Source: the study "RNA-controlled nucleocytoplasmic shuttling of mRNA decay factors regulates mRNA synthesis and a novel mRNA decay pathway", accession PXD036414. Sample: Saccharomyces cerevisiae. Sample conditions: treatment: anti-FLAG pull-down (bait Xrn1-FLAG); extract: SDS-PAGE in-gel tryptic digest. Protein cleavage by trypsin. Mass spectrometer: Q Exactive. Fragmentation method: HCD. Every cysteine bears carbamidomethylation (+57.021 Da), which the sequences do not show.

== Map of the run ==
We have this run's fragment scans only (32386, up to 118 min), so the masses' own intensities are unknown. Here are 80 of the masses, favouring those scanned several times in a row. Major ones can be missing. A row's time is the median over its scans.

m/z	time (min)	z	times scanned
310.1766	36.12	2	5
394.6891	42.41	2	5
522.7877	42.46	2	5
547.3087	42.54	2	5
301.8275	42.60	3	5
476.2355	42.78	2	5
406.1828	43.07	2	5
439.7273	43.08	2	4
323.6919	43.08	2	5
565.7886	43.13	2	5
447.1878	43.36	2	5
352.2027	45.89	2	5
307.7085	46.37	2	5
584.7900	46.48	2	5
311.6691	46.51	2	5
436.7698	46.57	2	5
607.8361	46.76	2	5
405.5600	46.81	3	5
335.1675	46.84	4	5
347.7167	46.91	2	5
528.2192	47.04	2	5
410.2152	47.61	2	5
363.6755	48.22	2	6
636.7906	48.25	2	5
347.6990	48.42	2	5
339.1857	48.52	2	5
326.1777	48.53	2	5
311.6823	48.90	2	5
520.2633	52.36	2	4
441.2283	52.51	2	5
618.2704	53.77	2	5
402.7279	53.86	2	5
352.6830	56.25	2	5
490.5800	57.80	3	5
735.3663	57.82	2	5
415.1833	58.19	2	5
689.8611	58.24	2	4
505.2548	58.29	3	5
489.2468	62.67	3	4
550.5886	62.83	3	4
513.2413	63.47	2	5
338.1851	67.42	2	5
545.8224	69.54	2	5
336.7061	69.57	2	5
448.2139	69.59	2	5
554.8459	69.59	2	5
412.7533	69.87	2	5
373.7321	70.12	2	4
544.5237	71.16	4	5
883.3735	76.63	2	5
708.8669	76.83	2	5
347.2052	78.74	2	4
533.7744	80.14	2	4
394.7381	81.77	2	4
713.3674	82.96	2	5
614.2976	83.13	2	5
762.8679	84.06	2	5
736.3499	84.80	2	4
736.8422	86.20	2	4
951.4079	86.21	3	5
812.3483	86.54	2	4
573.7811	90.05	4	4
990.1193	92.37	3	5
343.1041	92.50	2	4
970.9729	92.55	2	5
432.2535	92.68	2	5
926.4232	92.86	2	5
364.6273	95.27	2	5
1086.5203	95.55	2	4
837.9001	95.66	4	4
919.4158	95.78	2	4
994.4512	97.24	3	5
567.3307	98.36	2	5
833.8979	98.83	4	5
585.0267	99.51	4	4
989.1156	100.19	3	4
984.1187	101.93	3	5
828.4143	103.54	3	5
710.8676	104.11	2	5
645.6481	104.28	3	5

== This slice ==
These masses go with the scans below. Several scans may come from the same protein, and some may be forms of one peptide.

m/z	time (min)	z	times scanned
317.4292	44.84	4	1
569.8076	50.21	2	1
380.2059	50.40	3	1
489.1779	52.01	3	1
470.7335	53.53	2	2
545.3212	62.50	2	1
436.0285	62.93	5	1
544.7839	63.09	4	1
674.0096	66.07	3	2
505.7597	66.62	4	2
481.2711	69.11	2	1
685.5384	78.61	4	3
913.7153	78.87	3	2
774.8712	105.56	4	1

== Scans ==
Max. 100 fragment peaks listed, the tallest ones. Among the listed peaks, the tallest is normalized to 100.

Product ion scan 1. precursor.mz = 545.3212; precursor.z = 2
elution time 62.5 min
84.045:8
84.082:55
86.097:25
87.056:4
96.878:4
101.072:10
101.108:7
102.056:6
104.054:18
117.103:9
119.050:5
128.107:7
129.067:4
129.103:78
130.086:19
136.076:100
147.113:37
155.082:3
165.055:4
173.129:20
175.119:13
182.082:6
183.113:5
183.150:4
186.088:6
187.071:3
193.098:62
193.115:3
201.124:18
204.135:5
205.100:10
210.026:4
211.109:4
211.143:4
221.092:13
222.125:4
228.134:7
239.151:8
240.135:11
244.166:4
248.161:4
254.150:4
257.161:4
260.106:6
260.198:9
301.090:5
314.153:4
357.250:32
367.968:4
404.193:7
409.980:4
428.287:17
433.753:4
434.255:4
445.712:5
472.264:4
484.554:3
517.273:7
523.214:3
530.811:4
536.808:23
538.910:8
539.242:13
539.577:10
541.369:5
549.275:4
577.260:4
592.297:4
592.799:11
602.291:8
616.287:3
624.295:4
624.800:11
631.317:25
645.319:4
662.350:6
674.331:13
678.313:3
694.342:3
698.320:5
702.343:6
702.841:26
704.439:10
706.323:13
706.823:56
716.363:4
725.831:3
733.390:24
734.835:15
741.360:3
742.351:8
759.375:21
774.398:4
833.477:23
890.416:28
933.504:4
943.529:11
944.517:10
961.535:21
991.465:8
Possible identities:
1. KQEYIAPIK, 99%
From: RNA polymerase II-associated protein 1 (PAF1, P38351)
Explained peaks: 84.05 imm E-H2O | 84.08 imm K-NH3 | 86.10 imm L/I | 101.07 imm Q | 101.11 a1 | 102.06 imm E | 129.10 y1-H2O | 130.09 y1-NH3 | 136.08 imm Y | 147.11 y1 | 239.15 b2-H2O | 240.14 b2-NH3 | 257.16 b2 | 260.20 y2 | 357.25 y3 | 428.29 y4 | 472.26 b8(2+) | 536.81 prec-NH3(2+) | 541.37 y5 | 645.32 b5-NH3 | 662.35 b5 | 704.44 y6 | 716.36 b6-NH3 | 733.39 b6 | 833.48 y7 | 943.53 b8 | 944.52 y8-NH3 | 961.54 y8
Looks chimeric with: VTMQNLNDR, charge 2, m/z 545.77; its peaks: 175.12 y1 | 201.12 b2 | 404.19 y3 | 517.27 y4 | 631.32 y5 | 759.38 y6 | 890.42 y7 | 991.47 y8

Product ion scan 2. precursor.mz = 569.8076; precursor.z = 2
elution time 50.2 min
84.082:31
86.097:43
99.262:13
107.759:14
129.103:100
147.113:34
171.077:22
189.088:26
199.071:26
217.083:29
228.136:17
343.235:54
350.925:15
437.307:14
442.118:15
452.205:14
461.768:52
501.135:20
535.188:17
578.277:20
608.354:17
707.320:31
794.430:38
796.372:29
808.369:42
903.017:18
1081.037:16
Possible identities:
1. TDKWQHPVK, 99%
From: RNA polymerase II-associated protein 1 (PAF1, P38351)
Explained peaks: 84.08 imm K-NH3 | 129.10 y1-H2O | 147.11 y1 | 189.09 a2 | 199.07 b2-H2O | 217.08 b2 | 343.24 y3 | 452.21 internal WQH | 461.77 y7(2+) | 608.35 y5 | 794.43 y6 | 796.37 b6

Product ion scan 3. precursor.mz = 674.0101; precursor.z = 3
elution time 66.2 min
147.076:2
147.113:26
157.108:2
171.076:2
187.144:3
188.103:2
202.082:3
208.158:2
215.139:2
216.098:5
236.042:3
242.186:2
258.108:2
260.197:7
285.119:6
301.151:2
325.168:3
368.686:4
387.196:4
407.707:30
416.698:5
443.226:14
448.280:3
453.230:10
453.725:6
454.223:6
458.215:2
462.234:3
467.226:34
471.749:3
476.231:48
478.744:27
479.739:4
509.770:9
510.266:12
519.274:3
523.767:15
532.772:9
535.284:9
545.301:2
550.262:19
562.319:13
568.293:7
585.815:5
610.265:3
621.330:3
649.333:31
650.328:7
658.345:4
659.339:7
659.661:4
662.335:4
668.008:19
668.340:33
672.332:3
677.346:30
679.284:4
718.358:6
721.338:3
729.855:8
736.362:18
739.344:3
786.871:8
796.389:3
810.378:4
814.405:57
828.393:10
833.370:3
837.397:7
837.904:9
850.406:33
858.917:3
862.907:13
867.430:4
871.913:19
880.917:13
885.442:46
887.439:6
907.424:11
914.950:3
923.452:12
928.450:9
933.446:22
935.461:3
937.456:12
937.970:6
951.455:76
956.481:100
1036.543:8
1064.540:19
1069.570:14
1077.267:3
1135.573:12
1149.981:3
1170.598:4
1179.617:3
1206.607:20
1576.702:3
Possible identities:
1. RTEYVSNTIAAHDNTSLK, 99%
From: RNA polymerase II-associated protein 1 (PAF1, P38351)
Explained peaks: 147.11 y1 | 187.14 internal TI-CO | 188.10 internal NT-CO | 202.08 internal SN | 215.14 internal TI | 216.10 internal NT | 242.19 y2-H2O | 260.20 y2 | 301.15 internal VSN | 325.17 b5(2+) | 368.69 b6(2+) | 387.20 b3 | 407.71 y7(2+) | 416.70 b7-H2O(2+) | 443.23 y8(2+) | 448.28 y4 | 467.23 b8-H2O(2+) | 476.23 b8(2+) | 478.74 y9(2+) | 523.77 b9-H2O(2+) | 532.77 b9(2+) | 535.28 y10(2+) | 545.30 y5-NH3 | 550.26 b4 | 562.32 y5 | 568.29 b10(2+) | 585.82 y11(2+) | 649.33 b5 | 659.34 y6-H2O | 668.01 prec-H2O(3+) | 668.34 prec-NH3(3+) | 672.33 b12(2+) | 677.35 y6 | 718.36 b6-H2O | 721.34 b13-NH3(2+) | 729.86 b13(2+) | 736.36 b6 | 786.87 b14(2+) | 796.39 y7-H2O | 814.41 y7 | 828.39 b15-H2O(2+) | 833.37 b7-NH3 | 837.40 b15(2+) | 837.90 b15(2+) 13C | 850.41 b7 | 867.43 y8-H2O | 871.91 b16-H2O(2+) | 880.92 b16(2+) | 885.44 y8 | 923.45 y17-H2O(2+) | 928.45 b17-H2O(2+) | 933.45 b8-H2O | 937.46 b17(2+) | 951.46 b8 | 956.48 y9 | 1036.54 a9 | 1064.54 b9 | 1069.57 y10 | 1135.57 b10 | 1170.60 y11 | 1206.61 b11

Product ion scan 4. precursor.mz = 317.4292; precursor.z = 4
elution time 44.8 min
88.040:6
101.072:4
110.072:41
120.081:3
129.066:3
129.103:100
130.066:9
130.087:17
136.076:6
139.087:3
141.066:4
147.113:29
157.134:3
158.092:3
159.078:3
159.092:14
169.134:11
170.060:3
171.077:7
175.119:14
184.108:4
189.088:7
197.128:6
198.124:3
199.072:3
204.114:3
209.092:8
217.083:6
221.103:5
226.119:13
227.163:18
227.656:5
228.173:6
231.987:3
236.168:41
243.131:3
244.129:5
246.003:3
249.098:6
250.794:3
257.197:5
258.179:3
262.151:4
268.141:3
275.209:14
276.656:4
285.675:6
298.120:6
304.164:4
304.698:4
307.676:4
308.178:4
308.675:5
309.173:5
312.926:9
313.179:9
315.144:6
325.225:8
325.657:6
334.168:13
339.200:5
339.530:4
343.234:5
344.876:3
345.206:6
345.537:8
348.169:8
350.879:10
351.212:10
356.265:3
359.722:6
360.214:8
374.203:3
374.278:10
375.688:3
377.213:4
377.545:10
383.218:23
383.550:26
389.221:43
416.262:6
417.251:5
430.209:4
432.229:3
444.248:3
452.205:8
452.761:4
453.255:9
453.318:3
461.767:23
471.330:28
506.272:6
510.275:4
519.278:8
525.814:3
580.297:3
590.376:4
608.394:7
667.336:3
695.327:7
Against scan 2, the neutral mass is about 128.09 Da heavier. The peaks in common include that scan's b2 and y1. Moved by the same mass, divided by the ion's charge: that scan's y3 to 471.33 (y4 here), y7(2+) to 525.81 (y8(2+) here).
Possible identities:
1. TDKWQHPVKK, 99%
From: RNA polymerase II-associated protein 1 (PAF1, P38351)
Explained peaks: 88.04 imm D | 101.07 imm Q | 110.07 imm H | 129.10 y1-H2O | 130.09 y1-NH3 | 147.11 y1 | 159.09 imm W | 189.09 a2 | 199.07 b2-H2O | 217.08 b2 | 227.66 y4-NH3(2+) | 236.17 y4(2+) | 257.20 y2-H2O | 258.18 y2-NH3 | 275.21 y2 | 304.70 y5(2+) | 308.18 y7(3+) | 312.93 prec-H2O(4+) | 313.18 prec-H2O(4+) 13C | 325.23 internal PVK | 350.88 y8(3+) | 351.21 y8(3+) 13C | 356.27 y3-H2O | 360.21 y6-NH3(2+) | 374.20 b9(3+) | 374.28 y3 | 389.22 y9(3+) | 430.21 internal DKW | 452.21 internal WQH | 453.26 y7-NH3(2+) | 453.32 y4-H2O | 461.77 y7(2+) | 471.33 y4 | 525.81 y8(2+) | 580.30 internal KWQH | 608.39 y5

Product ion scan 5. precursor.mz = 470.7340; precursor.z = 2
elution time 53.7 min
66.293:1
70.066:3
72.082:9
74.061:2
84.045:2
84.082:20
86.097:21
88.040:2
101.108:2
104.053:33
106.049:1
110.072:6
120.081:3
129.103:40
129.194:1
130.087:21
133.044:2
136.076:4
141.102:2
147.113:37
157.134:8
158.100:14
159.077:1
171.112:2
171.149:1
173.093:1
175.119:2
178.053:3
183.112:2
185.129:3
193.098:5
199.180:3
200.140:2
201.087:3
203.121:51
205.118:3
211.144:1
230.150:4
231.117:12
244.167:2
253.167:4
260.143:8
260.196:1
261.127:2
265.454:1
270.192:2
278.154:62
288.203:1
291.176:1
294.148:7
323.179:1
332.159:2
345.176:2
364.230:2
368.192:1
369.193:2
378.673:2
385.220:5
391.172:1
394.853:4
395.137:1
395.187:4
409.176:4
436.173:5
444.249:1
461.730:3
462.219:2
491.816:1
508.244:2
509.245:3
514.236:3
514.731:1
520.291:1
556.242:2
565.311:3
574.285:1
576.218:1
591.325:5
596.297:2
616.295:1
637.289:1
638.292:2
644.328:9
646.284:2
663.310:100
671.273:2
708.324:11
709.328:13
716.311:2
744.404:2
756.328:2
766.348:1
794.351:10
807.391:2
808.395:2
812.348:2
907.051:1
Possible identities:
1. IRDYDMK, 90%
From: RNA polymerase II-associated protein 1 (PAF1, P38351)
Explained peaks: 84.08 imm K-NH3 | 86.10 imm L/I | 88.04 imm D | 101.11 imm K | 104.05 imm M | 129.10 y1-H2O | 130.09 y1-NH3 | 136.08 imm Y | 147.11 y1 | 253.17 b2-NH3 | 260.14 y2-H2O | 261.13 y2-NH3 | 270.19 b2 | 278.15 y2 | 332.16 b5(2+) | 368.19 b3-NH3 | 385.22 b3 | 461.73 prec-H2O(2+) | 462.22 prec-NH3(2+) | 556.24 y4 | 646.28 b5-NH3 | 663.31 b5 | 671.27 y5 | 794.35 b6

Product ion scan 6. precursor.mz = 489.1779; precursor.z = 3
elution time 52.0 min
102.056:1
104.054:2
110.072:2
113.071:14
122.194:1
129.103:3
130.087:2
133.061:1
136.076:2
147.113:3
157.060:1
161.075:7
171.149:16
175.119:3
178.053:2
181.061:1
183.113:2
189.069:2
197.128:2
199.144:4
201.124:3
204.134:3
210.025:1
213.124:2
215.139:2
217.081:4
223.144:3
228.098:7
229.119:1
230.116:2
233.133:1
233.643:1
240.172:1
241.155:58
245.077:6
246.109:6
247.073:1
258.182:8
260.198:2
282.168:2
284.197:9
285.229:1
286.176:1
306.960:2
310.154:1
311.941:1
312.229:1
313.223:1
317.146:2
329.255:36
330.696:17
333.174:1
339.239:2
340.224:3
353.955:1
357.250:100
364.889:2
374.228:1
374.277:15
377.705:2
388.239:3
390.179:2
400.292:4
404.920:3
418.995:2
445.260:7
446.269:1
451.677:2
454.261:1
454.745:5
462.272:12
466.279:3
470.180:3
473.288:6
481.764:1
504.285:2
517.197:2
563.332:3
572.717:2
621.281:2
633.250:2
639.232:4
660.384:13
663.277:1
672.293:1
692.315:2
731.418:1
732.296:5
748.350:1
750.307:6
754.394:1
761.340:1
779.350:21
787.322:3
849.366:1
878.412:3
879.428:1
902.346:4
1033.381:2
Possible identities:
1. GMDEMDDDSHEGK, 90%
From: RNA polymerase II-associated protein 1 (PAF1, P38351)
Explained peaks: 102.06 imm E | 104.05 imm M | 110.07 imm H | 129.10 y1-H2O | 130.09 y1-NH3 | 147.11 y1 | 161.08 a2 | 189.07 b2 | 204.13 y2 | 333.17 y3 | 451.68 y8(2+) | 517.20 y9(2+) | 572.72 y10-H2O(2+) | 639.23 y11(2+) | 672.29 y6 | 787.32 y7 | 902.35 y8 | 1033.38 y9

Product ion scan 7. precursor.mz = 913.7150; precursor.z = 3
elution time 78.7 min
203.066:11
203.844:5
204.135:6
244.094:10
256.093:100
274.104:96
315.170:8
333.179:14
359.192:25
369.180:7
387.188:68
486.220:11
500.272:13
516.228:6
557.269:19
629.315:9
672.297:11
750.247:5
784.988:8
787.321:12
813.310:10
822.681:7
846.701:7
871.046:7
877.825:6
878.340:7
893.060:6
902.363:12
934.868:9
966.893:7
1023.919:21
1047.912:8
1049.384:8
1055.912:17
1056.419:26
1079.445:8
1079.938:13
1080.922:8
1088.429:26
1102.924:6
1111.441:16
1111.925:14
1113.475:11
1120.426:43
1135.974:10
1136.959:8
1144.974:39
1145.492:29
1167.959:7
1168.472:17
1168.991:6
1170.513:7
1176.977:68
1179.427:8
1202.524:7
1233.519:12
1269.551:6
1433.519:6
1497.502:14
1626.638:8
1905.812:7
Relative to scan 6, the neutral mass is about 1273.61 Da heavier. Recurring here: that scan's y2, y3, y6 and y7.
Possible identities:
1. DSAILENELEKGM[Oxidation]DEM[Oxidation]DDDSHEGK, 99%
From: RNA polymerase II-associated protein 1 (PAF1, P38351)
Explained peaks: 203.07 b2 | 204.14 y2 | 244.09 internal EN | 256.09 b3-H2O | 274.10 b3 | 315.17 y3-H2O | 333.18 y3 | 359.19 a4 | 369.18 b4-H2O | 387.19 b4 | 486.22 internal LENE | 500.27 b5 | 557.27 y5 | 629.32 b6 | 672.30 y6 | 787.32 y7 | 813.31 y14(2+) | 822.68 y21(3+) | 877.83 y15(2+) | 1023.92 y18-CH4SO(2+) | 1049.38 y9 | 1055.91 y18(2+) | 1056.42 y18(2+) 13C | 1088.43 y19-CH4SO(2+) | 1111.44 y19-H2O(2+) | 1111.93 y19-NH3(2+) | 1120.43 y19(2+) | 1144.97 y20-CH4SO(2+) | 1167.96 y20-H2O(2+) | 1168.47 y20-NH3(2+) | 1176.98 y20(2+) | 1233.52 y21(2+) | 1433.52 y13-CH4SO | 1497.50 y13

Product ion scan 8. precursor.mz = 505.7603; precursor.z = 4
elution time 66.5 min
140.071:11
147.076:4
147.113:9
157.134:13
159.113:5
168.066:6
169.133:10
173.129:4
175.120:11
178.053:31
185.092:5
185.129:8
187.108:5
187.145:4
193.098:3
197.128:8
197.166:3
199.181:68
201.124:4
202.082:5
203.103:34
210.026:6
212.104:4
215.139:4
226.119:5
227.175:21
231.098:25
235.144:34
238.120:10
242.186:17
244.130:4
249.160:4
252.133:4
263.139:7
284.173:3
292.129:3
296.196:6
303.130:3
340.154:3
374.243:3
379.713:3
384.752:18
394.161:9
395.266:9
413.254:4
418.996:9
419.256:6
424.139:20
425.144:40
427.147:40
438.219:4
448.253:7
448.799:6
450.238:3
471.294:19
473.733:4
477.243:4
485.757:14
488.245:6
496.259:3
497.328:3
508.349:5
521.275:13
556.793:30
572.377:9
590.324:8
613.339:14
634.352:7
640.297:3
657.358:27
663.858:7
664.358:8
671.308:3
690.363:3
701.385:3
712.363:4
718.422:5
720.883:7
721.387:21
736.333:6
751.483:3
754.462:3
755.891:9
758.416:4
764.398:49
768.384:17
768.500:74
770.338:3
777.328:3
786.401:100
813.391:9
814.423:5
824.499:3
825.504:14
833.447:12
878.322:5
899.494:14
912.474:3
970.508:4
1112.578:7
Possible identities:
1. TEYVSNTIAAHDNTSLKR, 99%
From: RNA polymerase II-associated protein 1 (PAF1, P38351)
Explained peaks: 175.12 y1 | 203.10 a2 | 231.10 b2 | 303.13 internal SNT | 394.16 b3 | 477.24 y8-NH3(2+) | 485.76 y8(2+) | 521.28 y9(2+) | 556.79 y10(2+) | 613.34 y11(2+) | 663.86 y12(2+) | 664.36 y12(2+) 13C | 712.36 y13-NH3(2+) | 718.42 y6 | 720.88 y13(2+) | 755.89 y14-NH3(2+) | 764.40 y14(2+) | 833.45 y7 | 970.51 y8 | 1112.58 y10

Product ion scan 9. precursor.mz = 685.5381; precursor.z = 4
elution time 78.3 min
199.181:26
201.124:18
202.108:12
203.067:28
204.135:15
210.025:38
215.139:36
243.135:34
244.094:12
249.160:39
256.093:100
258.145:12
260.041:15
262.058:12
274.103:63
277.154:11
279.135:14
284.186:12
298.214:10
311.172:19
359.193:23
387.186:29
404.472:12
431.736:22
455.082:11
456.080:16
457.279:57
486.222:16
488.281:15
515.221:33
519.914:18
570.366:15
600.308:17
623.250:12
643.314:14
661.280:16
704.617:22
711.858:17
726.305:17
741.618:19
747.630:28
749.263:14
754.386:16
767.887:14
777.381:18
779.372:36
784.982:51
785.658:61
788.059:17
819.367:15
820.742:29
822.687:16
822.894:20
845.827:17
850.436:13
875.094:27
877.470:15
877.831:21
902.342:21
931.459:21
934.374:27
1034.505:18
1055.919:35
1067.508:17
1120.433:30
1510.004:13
Same neutral mass as scan 7, at another charge and at about the same time. Shared peaks include scan 7's b2, b3, b4, y2, y15(2+), y18(2+), y19(2+) and y21(3+).
Possible identities:
1. DSAILENELEKGM[Oxidation]DEM[Oxidation]DDDSHEGK, 90%
From: RNA polymerase II-associated protein 1 (PAF1, P38351)
Explained peaks: 203.07 b2 | 204.14 y2 | 256.09 b3-H2O | 274.10 b3 | 279.14 y5(2+) | 298.21 internal AIL | 359.19 a4 | 387.19 b4 | 486.22 internal LENE | 623.25 y16(3+) | 749.26 y13(2+) | 784.98 y20(3+) | 822.69 y21(3+) | 845.83 y15-CH4SO(2+) | 877.83 y15(2+) | 902.34 y8 | 934.37 y16(2+) | 1055.92 y18(2+) | 1120.43 y19(2+)

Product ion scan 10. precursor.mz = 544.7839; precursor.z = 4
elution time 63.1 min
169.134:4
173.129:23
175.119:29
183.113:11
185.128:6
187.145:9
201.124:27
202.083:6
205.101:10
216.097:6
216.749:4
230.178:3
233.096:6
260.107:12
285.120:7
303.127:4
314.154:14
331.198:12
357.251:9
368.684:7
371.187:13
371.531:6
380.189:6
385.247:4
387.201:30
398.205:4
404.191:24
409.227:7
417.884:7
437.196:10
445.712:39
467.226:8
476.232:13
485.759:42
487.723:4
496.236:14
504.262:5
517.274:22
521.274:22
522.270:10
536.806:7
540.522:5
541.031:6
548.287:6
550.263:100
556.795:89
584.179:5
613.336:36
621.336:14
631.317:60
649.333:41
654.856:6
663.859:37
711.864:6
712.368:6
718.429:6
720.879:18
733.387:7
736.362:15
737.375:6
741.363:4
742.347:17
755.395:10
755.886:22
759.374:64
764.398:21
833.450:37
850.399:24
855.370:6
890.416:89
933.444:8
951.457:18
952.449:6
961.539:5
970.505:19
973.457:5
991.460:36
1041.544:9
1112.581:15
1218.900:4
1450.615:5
Compared with scan 8, this peptide measures about 156.09 Da heavier. Shared peaks include that scan's y8(2+), y9(2+), y10, y10(2+), y11(2+), y12(2+), y13(2+) and y14(2+). Moved by the same mass: that scan's b2 to 387.20 (b3 here), b3 to 550.26 (b4 here).
Possible identities:
1. RTEYVSNTIAAHDNTSLKR, 99%
From: RNA polymerase II-associated protein 1 (PAF1, P38351)
Explained peaks: 175.12 y1 | 185.13 internal IA | 202.08 internal SN | 216.10 internal NT | 285.12 internal SNT-H2O | 303.13 internal SNT | 368.68 b6(2+) | 371.53 y10(3+) | 387.20 b3 | 409.23 y11(3+) | 467.23 b8-H2O(2+) | 476.23 b8(2+) | 485.76 y8(2+) | 521.27 y9(2+) | 522.27 a4 | 540.52 prec-NH3(4+) | 548.29 y10-NH3(2+) | 550.26 b4 | 556.80 y10(2+) | 613.34 y11(2+) | 621.34 a5 | 631.32 b5-H2O | 649.33 b5 | 654.86 y12-H2O(2+) | 663.86 y12(2+) | 712.37 y13-NH3(2+) | 718.43 y6 | 720.88 y13(2+) | 736.36 b6 | 755.40 y14-H2O(2+) | 755.89 y14-NH3(2+) | 764.40 y14(2+) | 833.45 y7 | 850.40 b7 | 933.44 b8-H2O | 951.46 b8 | 970.51 y8 | 1041.54 y9 | 1112.58 y10
Looks chimeric with: VTMQNLNDR, charge 2, m/z 545.77; its peaks: 201.12 b2 | 404.19 y3 | 517.27 y4 | 759.37 y6 | 890.42 y7 | 991.46 y8

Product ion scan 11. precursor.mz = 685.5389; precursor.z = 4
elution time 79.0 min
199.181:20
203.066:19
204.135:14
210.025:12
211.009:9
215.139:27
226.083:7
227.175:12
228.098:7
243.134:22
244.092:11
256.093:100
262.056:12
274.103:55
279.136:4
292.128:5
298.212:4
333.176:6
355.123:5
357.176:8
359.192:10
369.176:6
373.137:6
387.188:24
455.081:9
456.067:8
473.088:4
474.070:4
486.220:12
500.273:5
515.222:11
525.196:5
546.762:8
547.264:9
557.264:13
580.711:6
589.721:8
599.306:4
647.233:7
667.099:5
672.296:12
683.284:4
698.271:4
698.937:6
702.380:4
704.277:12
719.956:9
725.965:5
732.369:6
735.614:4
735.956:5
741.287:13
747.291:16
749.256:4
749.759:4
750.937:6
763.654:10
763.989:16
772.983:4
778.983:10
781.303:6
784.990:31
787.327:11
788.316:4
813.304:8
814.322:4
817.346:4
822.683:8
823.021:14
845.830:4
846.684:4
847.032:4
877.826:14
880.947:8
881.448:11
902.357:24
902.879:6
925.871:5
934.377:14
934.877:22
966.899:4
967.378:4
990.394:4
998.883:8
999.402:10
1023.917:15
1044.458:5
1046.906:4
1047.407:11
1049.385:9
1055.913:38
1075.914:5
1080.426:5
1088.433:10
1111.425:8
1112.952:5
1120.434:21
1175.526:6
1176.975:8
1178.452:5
Same precursor as scan 9. The peaks in common include scan 9's y8, y13(2+), y15(2+), y16(2+), y18(2+), y19(2+), y20(3+) and y21(3+).
Possible identities:
1. DSAILENELEKGM[Oxidation]DEM[Oxidation]DDDSHEGK, 99%
From: RNA polymerase II-associated protein 1 (PAF1, P38351)
Explained peaks: 199.18 internal IL-CO | 203.07 b2 | 204.14 y2 | 215.14 internal LE-CO | 226.08 internal EN-H2O | 227.18 internal IL | 243.13 internal LE | 244.09 internal EN | 256.09 b3-H2O | 274.10 b3 | 279.14 y5(2+) | 298.21 internal AIL | 333.18 y3 | 355.12 internal ENE-H2O | 357.18 internal LEN | 359.19 a4 | 369.18 b4-H2O | 373.14 internal ENE | 387.19 b4 | 486.22 internal LENE | 500.27 b5 | 525.20 y9(2+) | 557.26 y5 | 580.71 y10-H2O(2+) | 589.72 y10(2+) | 647.23 y11(2+) | 672.30 y6 | 704.28 y18(3+) | 747.29 y19(3+) | 749.26 y13(2+) | 749.76 y13(2+) 13C | 781.30 y14-CH4SO(2+) | 784.99 y20(3+) | 787.33 y7 | 813.30 y14(2+) | 822.68 y21(3+) | 823.02 y21(3+) 13C | 845.83 y15-CH4SO(2+) | 877.83 y15(2+) | 902.36 y8 | 934.38 y16(2+) | 934.88 y16(2+) 13C | 998.88 y17(2+) | 1023.92 y18-CH4SO(2+) | 1046.91 y18-H2O(2+) | 1047.41 y18-NH3(2+) | 1049.39 y9 | 1055.91 y18(2+) | 1088.43 y19-CH4SO(2+) | 1111.43 y19-H2O(2+) | 1120.43 y19(2+) | 1176.98 y20(2+)

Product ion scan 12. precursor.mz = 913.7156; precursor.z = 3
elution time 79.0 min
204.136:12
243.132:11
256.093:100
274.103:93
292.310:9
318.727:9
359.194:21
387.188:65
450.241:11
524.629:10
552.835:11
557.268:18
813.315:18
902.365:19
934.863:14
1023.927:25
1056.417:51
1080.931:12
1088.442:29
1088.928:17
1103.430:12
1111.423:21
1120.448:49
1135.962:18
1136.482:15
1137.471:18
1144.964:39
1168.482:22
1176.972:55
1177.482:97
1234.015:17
The same neutral mass as scan 11, at another charge and at about the same time. Shared peaks include scan 11's b3, b4, y2, y5, y8, y14(2+), y19(2+) and y20(2+).
Possible identities:
1. DSAILENELEKGM[Oxidation]DEM[Oxidation]DDDSHEGK, 90%
From: RNA polymerase II-associated protein 1 (PAF1, P38351)
Explained peaks: 204.14 y2 | 256.09 b3-H2O | 274.10 b3 | 359.19 a4 | 387.19 b4 | 557.27 y5 | 813.32 y14(2+) | 902.37 y8 | 1088.44 y19-CH4SO(2+) | 1111.42 y19-H2O(2+) | 1120.45 y19(2+) | 1168.48 y20-NH3(2+) | 1176.97 y20(2+) | 1177.48 y20(2+) 13C

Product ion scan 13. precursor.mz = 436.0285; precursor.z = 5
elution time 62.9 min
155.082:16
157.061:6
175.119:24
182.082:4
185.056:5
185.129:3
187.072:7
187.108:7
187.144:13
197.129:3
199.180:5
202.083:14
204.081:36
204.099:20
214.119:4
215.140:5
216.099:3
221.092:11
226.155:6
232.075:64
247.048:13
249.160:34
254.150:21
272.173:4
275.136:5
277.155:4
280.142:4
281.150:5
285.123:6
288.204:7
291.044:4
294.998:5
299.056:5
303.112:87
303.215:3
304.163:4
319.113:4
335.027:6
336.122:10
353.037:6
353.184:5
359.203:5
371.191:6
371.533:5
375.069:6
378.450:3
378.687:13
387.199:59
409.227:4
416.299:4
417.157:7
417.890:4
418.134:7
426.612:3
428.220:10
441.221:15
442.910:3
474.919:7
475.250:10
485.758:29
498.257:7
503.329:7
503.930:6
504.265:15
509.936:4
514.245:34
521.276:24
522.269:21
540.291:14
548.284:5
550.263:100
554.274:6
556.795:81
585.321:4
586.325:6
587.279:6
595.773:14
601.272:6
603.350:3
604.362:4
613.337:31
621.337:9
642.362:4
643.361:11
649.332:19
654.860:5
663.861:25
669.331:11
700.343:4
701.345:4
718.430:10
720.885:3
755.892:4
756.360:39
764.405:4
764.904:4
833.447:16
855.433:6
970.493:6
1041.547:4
Same neutral mass as scan 10, at another charge and at about the same time. The peaks in common include that scan's y9(2+), y10(2+), y10(3+), y11(2+), y11(3+), y12(2+), y13(2+) and y14(2+).
Possible identities:
1. RTEYVSNTIAAHDNTSLKR, 99%
From: RNA polymerase II-associated protein 1 (PAF1, P38351)
Explained peaks: 175.12 y1 | 280.14 internal AAH | 303.22 y2 | 359.20 a3 | 371.53 y10(3+) | 387.20 b3 | 409.23 y11(3+) | 416.30 y3 | 442.91 y12(3+) | 485.76 y8(2+) | 503.33 y4 | 509.94 y14(3+) | 521.28 y9(2+) | 522.27 a4 | 548.28 y10-NH3(2+) | 550.26 b4 | 556.80 y10(2+) | 613.34 y11(2+) | 621.34 a5 | 649.33 b5 | 654.86 y12-H2O(2+) | 663.86 y12(2+) | 720.89 y13(2+) | 755.89 y14-NH3(2+) | 764.41 y14(2+) | 764.90 y14(2+) 13C | 833.45 y7 | 1041.55 y9

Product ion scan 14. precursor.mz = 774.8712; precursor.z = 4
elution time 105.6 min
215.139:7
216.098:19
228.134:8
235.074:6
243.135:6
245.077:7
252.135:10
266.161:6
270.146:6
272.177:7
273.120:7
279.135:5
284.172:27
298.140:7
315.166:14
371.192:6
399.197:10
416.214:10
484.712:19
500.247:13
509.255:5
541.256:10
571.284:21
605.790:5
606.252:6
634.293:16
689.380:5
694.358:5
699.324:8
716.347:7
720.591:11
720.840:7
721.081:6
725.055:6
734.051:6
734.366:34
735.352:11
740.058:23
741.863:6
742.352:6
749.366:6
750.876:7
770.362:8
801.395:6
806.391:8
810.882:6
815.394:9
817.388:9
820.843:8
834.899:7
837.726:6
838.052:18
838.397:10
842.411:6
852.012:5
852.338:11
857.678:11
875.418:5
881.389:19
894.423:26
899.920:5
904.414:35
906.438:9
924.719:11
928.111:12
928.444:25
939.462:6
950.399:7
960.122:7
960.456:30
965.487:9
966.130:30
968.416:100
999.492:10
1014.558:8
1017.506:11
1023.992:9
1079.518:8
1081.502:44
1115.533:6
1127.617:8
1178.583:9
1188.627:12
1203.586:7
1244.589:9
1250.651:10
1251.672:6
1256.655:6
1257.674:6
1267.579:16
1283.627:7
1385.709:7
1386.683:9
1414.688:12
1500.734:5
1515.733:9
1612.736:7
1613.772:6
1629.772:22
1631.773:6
Possible identities:
1. SLNTGIFRPVELEEDEWISM[Oxidation]YATDHK, 99%
From: RNA polymerase II-associated protein 1 (PAF1, P38351)
Explained peaks: 266.16 y2-H2O | 273.12 internal NTG | 284.17 y2 | 298.14 b3-NH3 | 315.17 b3 | 399.20 y3 | 416.21 b4 | 484.71 y8(2+) | 500.25 y4 | 509.26 y9-CH4SO(2+) | 541.26 y9(2+) | 571.28 y5 | 634.29 y10(2+) | 770.36 prec-H2O(4+) | 817.39 y7-CH4SO | 820.84 y13(2+) | 837.73 y20(3+) | 842.41 b15-NH3(2+) | 875.42 y21(3+) | 881.39 y7 | 894.42 y22(3+) | 904.41 y8-CH4SO | 906.44 b16-H2O(2+) | 928.11 y23(3+) | 928.44 y23(3+) 13C | 950.40 y8-H2O | 966.13 y24(3+) | 968.42 y8 | 999.49 b17-H2O(2+) | 1017.51 y9-CH4SO | 1081.50 y9 | 1203.59 y10-CH4SO | 1267.58 y10

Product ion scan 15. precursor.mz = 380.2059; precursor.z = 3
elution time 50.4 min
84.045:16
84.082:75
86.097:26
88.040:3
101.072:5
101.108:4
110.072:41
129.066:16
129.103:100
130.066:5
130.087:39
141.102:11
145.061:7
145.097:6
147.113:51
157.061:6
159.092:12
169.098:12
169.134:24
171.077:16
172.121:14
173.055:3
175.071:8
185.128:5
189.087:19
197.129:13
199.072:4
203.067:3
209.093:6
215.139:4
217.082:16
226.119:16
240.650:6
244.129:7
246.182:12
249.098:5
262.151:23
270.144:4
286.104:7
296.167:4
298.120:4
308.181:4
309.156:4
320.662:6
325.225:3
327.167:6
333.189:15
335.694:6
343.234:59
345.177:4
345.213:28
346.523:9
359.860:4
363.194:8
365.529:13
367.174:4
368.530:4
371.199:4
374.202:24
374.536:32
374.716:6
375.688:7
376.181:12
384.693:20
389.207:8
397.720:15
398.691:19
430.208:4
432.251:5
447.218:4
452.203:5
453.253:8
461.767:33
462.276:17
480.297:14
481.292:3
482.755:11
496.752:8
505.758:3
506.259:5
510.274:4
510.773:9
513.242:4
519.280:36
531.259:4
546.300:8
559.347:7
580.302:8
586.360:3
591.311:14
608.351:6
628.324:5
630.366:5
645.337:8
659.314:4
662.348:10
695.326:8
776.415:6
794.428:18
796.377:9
The same neutral mass as scan 2, at another charge and at about the same time. The peaks in common include scan 2's b2, b6, y1, y3, y5, y6 and y7(2+).
Possible identities:
1. TDKWQHPVK, 99%
From: RNA polymerase II-associated protein 1 (PAF1, P38351)
Explained peaks: 84.05 imm Q-NH3 | 84.08 imm K-NH3 | 88.04 imm D | 101.07 imm Q | 101.11 imm K | 110.07 imm H | 129.10 y1-H2O | 130.09 y1-NH3 | 147.11 y1 | 159.09 imm W | 169.13 internal PV-CO | 172.12 y3(2+) | 189.09 a2 | 197.13 internal PV | 199.07 b2-H2O | 217.08 b2 | 240.65 y4(2+) | 244.13 internal DK | 246.18 y2 | 296.17 y5-NH3(2+) | 308.18 y7(3+) | 325.23 y3-H2O | 327.17 b3-H2O | 343.23 y3 | 345.18 b3 | 346.52 y8(3+) | 374.20 prec-H2O(3+) | 374.54 prec-H2O(3+) 13C | 389.21 y6-NH3(2+) | 397.72 y6(2+) | 398.69 b6(2+) | 430.21 internal DKW | 447.22 b7(2+) | 452.20 internal WQH | 453.25 y7-NH3(2+) | 461.77 y7(2+) | 480.30 y4 | 496.75 b8(2+) | 510.27 y8-H2O(2+) | 510.77 y8-NH3(2+) | 513.24 b4-H2O | 519.28 y8(2+) | 531.26 b4 | 580.30 internal KWQH | 608.35 y5 | 659.31 b5 | 794.43 y6 | 796.38 b6

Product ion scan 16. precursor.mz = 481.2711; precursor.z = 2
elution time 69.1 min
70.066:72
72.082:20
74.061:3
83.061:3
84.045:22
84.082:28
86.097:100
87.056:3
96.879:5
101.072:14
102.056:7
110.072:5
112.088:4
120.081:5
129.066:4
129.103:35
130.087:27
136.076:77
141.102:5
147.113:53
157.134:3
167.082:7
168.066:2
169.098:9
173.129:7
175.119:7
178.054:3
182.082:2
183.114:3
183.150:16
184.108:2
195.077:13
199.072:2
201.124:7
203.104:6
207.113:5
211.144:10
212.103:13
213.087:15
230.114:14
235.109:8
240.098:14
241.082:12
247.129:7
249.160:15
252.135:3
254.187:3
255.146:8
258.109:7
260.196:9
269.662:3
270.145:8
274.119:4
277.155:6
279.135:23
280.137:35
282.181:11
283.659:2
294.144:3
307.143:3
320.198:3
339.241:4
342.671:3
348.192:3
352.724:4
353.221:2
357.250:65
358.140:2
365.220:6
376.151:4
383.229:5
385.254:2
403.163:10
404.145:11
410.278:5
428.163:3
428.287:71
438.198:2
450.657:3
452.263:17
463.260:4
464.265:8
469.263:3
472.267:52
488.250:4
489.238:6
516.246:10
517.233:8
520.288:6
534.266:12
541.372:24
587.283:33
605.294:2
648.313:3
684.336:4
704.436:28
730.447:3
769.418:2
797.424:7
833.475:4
Against scan 1, the neutral mass is about 128.10 Da lighter. Shared peaks include scan 1's y1, y2, y3, y4, y5, y6 and y7. Shifted by that mass: scan 1's b6 to 605.29 (b5 here).
Possible identities:
1. QEYIAPIK, 99%
From: RNA polymerase II-associated protein 1 (PAF1, P38351)
Explained peaks: 70.07 imm P | 84.05 imm E-H2O | 84.08 imm K-NH3 | 86.10 imm L/I | 101.07 a1 | 102.06 imm E | 129.10 y1-H2O | 130.09 y1-NH3 | 136.08 imm Y | 141.10 internal AP-CO | 147.11 y1 | 169.10 internal AP | 183.15 internal PI-CO | 211.14 internal PI | 230.11 a2 | 240.10 b2-H2O | 241.08 b2-NH3 | 249.16 internal YI-CO | 258.11 b2 | 260.20 y2 | 277.16 internal YI | 282.18 internal IAP | 339.24 y3-H2O | 348.19 internal YIA | 352.72 y6(2+) | 357.25 y3 | 403.16 b3-H2O | 404.15 b3-NH3 | 410.28 y4-H2O | 428.29 y4 | 472.27 prec-H2O(2+) | 516.25 b4-H2O | 517.23 b4-NH3 | 541.37 y5 | 587.28 b5-H2O | 605.29 b5 | 684.34 b6-H2O | 704.44 y6 | 797.42 b7-H2O | 833.48 y7

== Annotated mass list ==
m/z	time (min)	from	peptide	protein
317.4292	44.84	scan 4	TDKWQHPVKK	PAF1
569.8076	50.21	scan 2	TDKWQHPVK	PAF1
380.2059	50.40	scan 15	TDKWQHPVK	PAF1
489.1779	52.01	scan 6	GMDEMDDDSHEGK	PAF1
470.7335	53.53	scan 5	IRDYDMK	PAF1
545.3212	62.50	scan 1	KQEYIAPIK	PAF1
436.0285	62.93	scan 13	RTEYVSNTIAAHDNTSLKR	PAF1
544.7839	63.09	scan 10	RTEYVSNTIAAHDNTSLKR	PAF1
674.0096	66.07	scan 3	RTEYVSNTIAAHDNTSLK	PAF1
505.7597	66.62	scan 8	TEYVSNTIAAHDNTSLKR	PAF1
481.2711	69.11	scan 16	QEYIAPIK	PAF1
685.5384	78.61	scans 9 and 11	DSAILENELEKGM[Oxidation]DEM[Oxidation]DDDSHEGK	PAF1
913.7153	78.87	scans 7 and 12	DSAILENELEKGM[Oxidation]DEM[Oxidation]DDDSHEGK	PAF1
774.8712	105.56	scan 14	SLNTGIFRPVELEEDEWISM[Oxidation]YATDHK	PAF1

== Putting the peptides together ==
- Scans 1, 2, 3, 4, 5, 6, 7, 8, 9, 10, 11, 12, 13, 14, 15 and 16: 11 peptides of RNA polymerase II-associated protein 1 (PAF1, P38351). These scans cover residues 4-12, 120-138, 168-177, 216-265 and 272-278 of its 445 residues.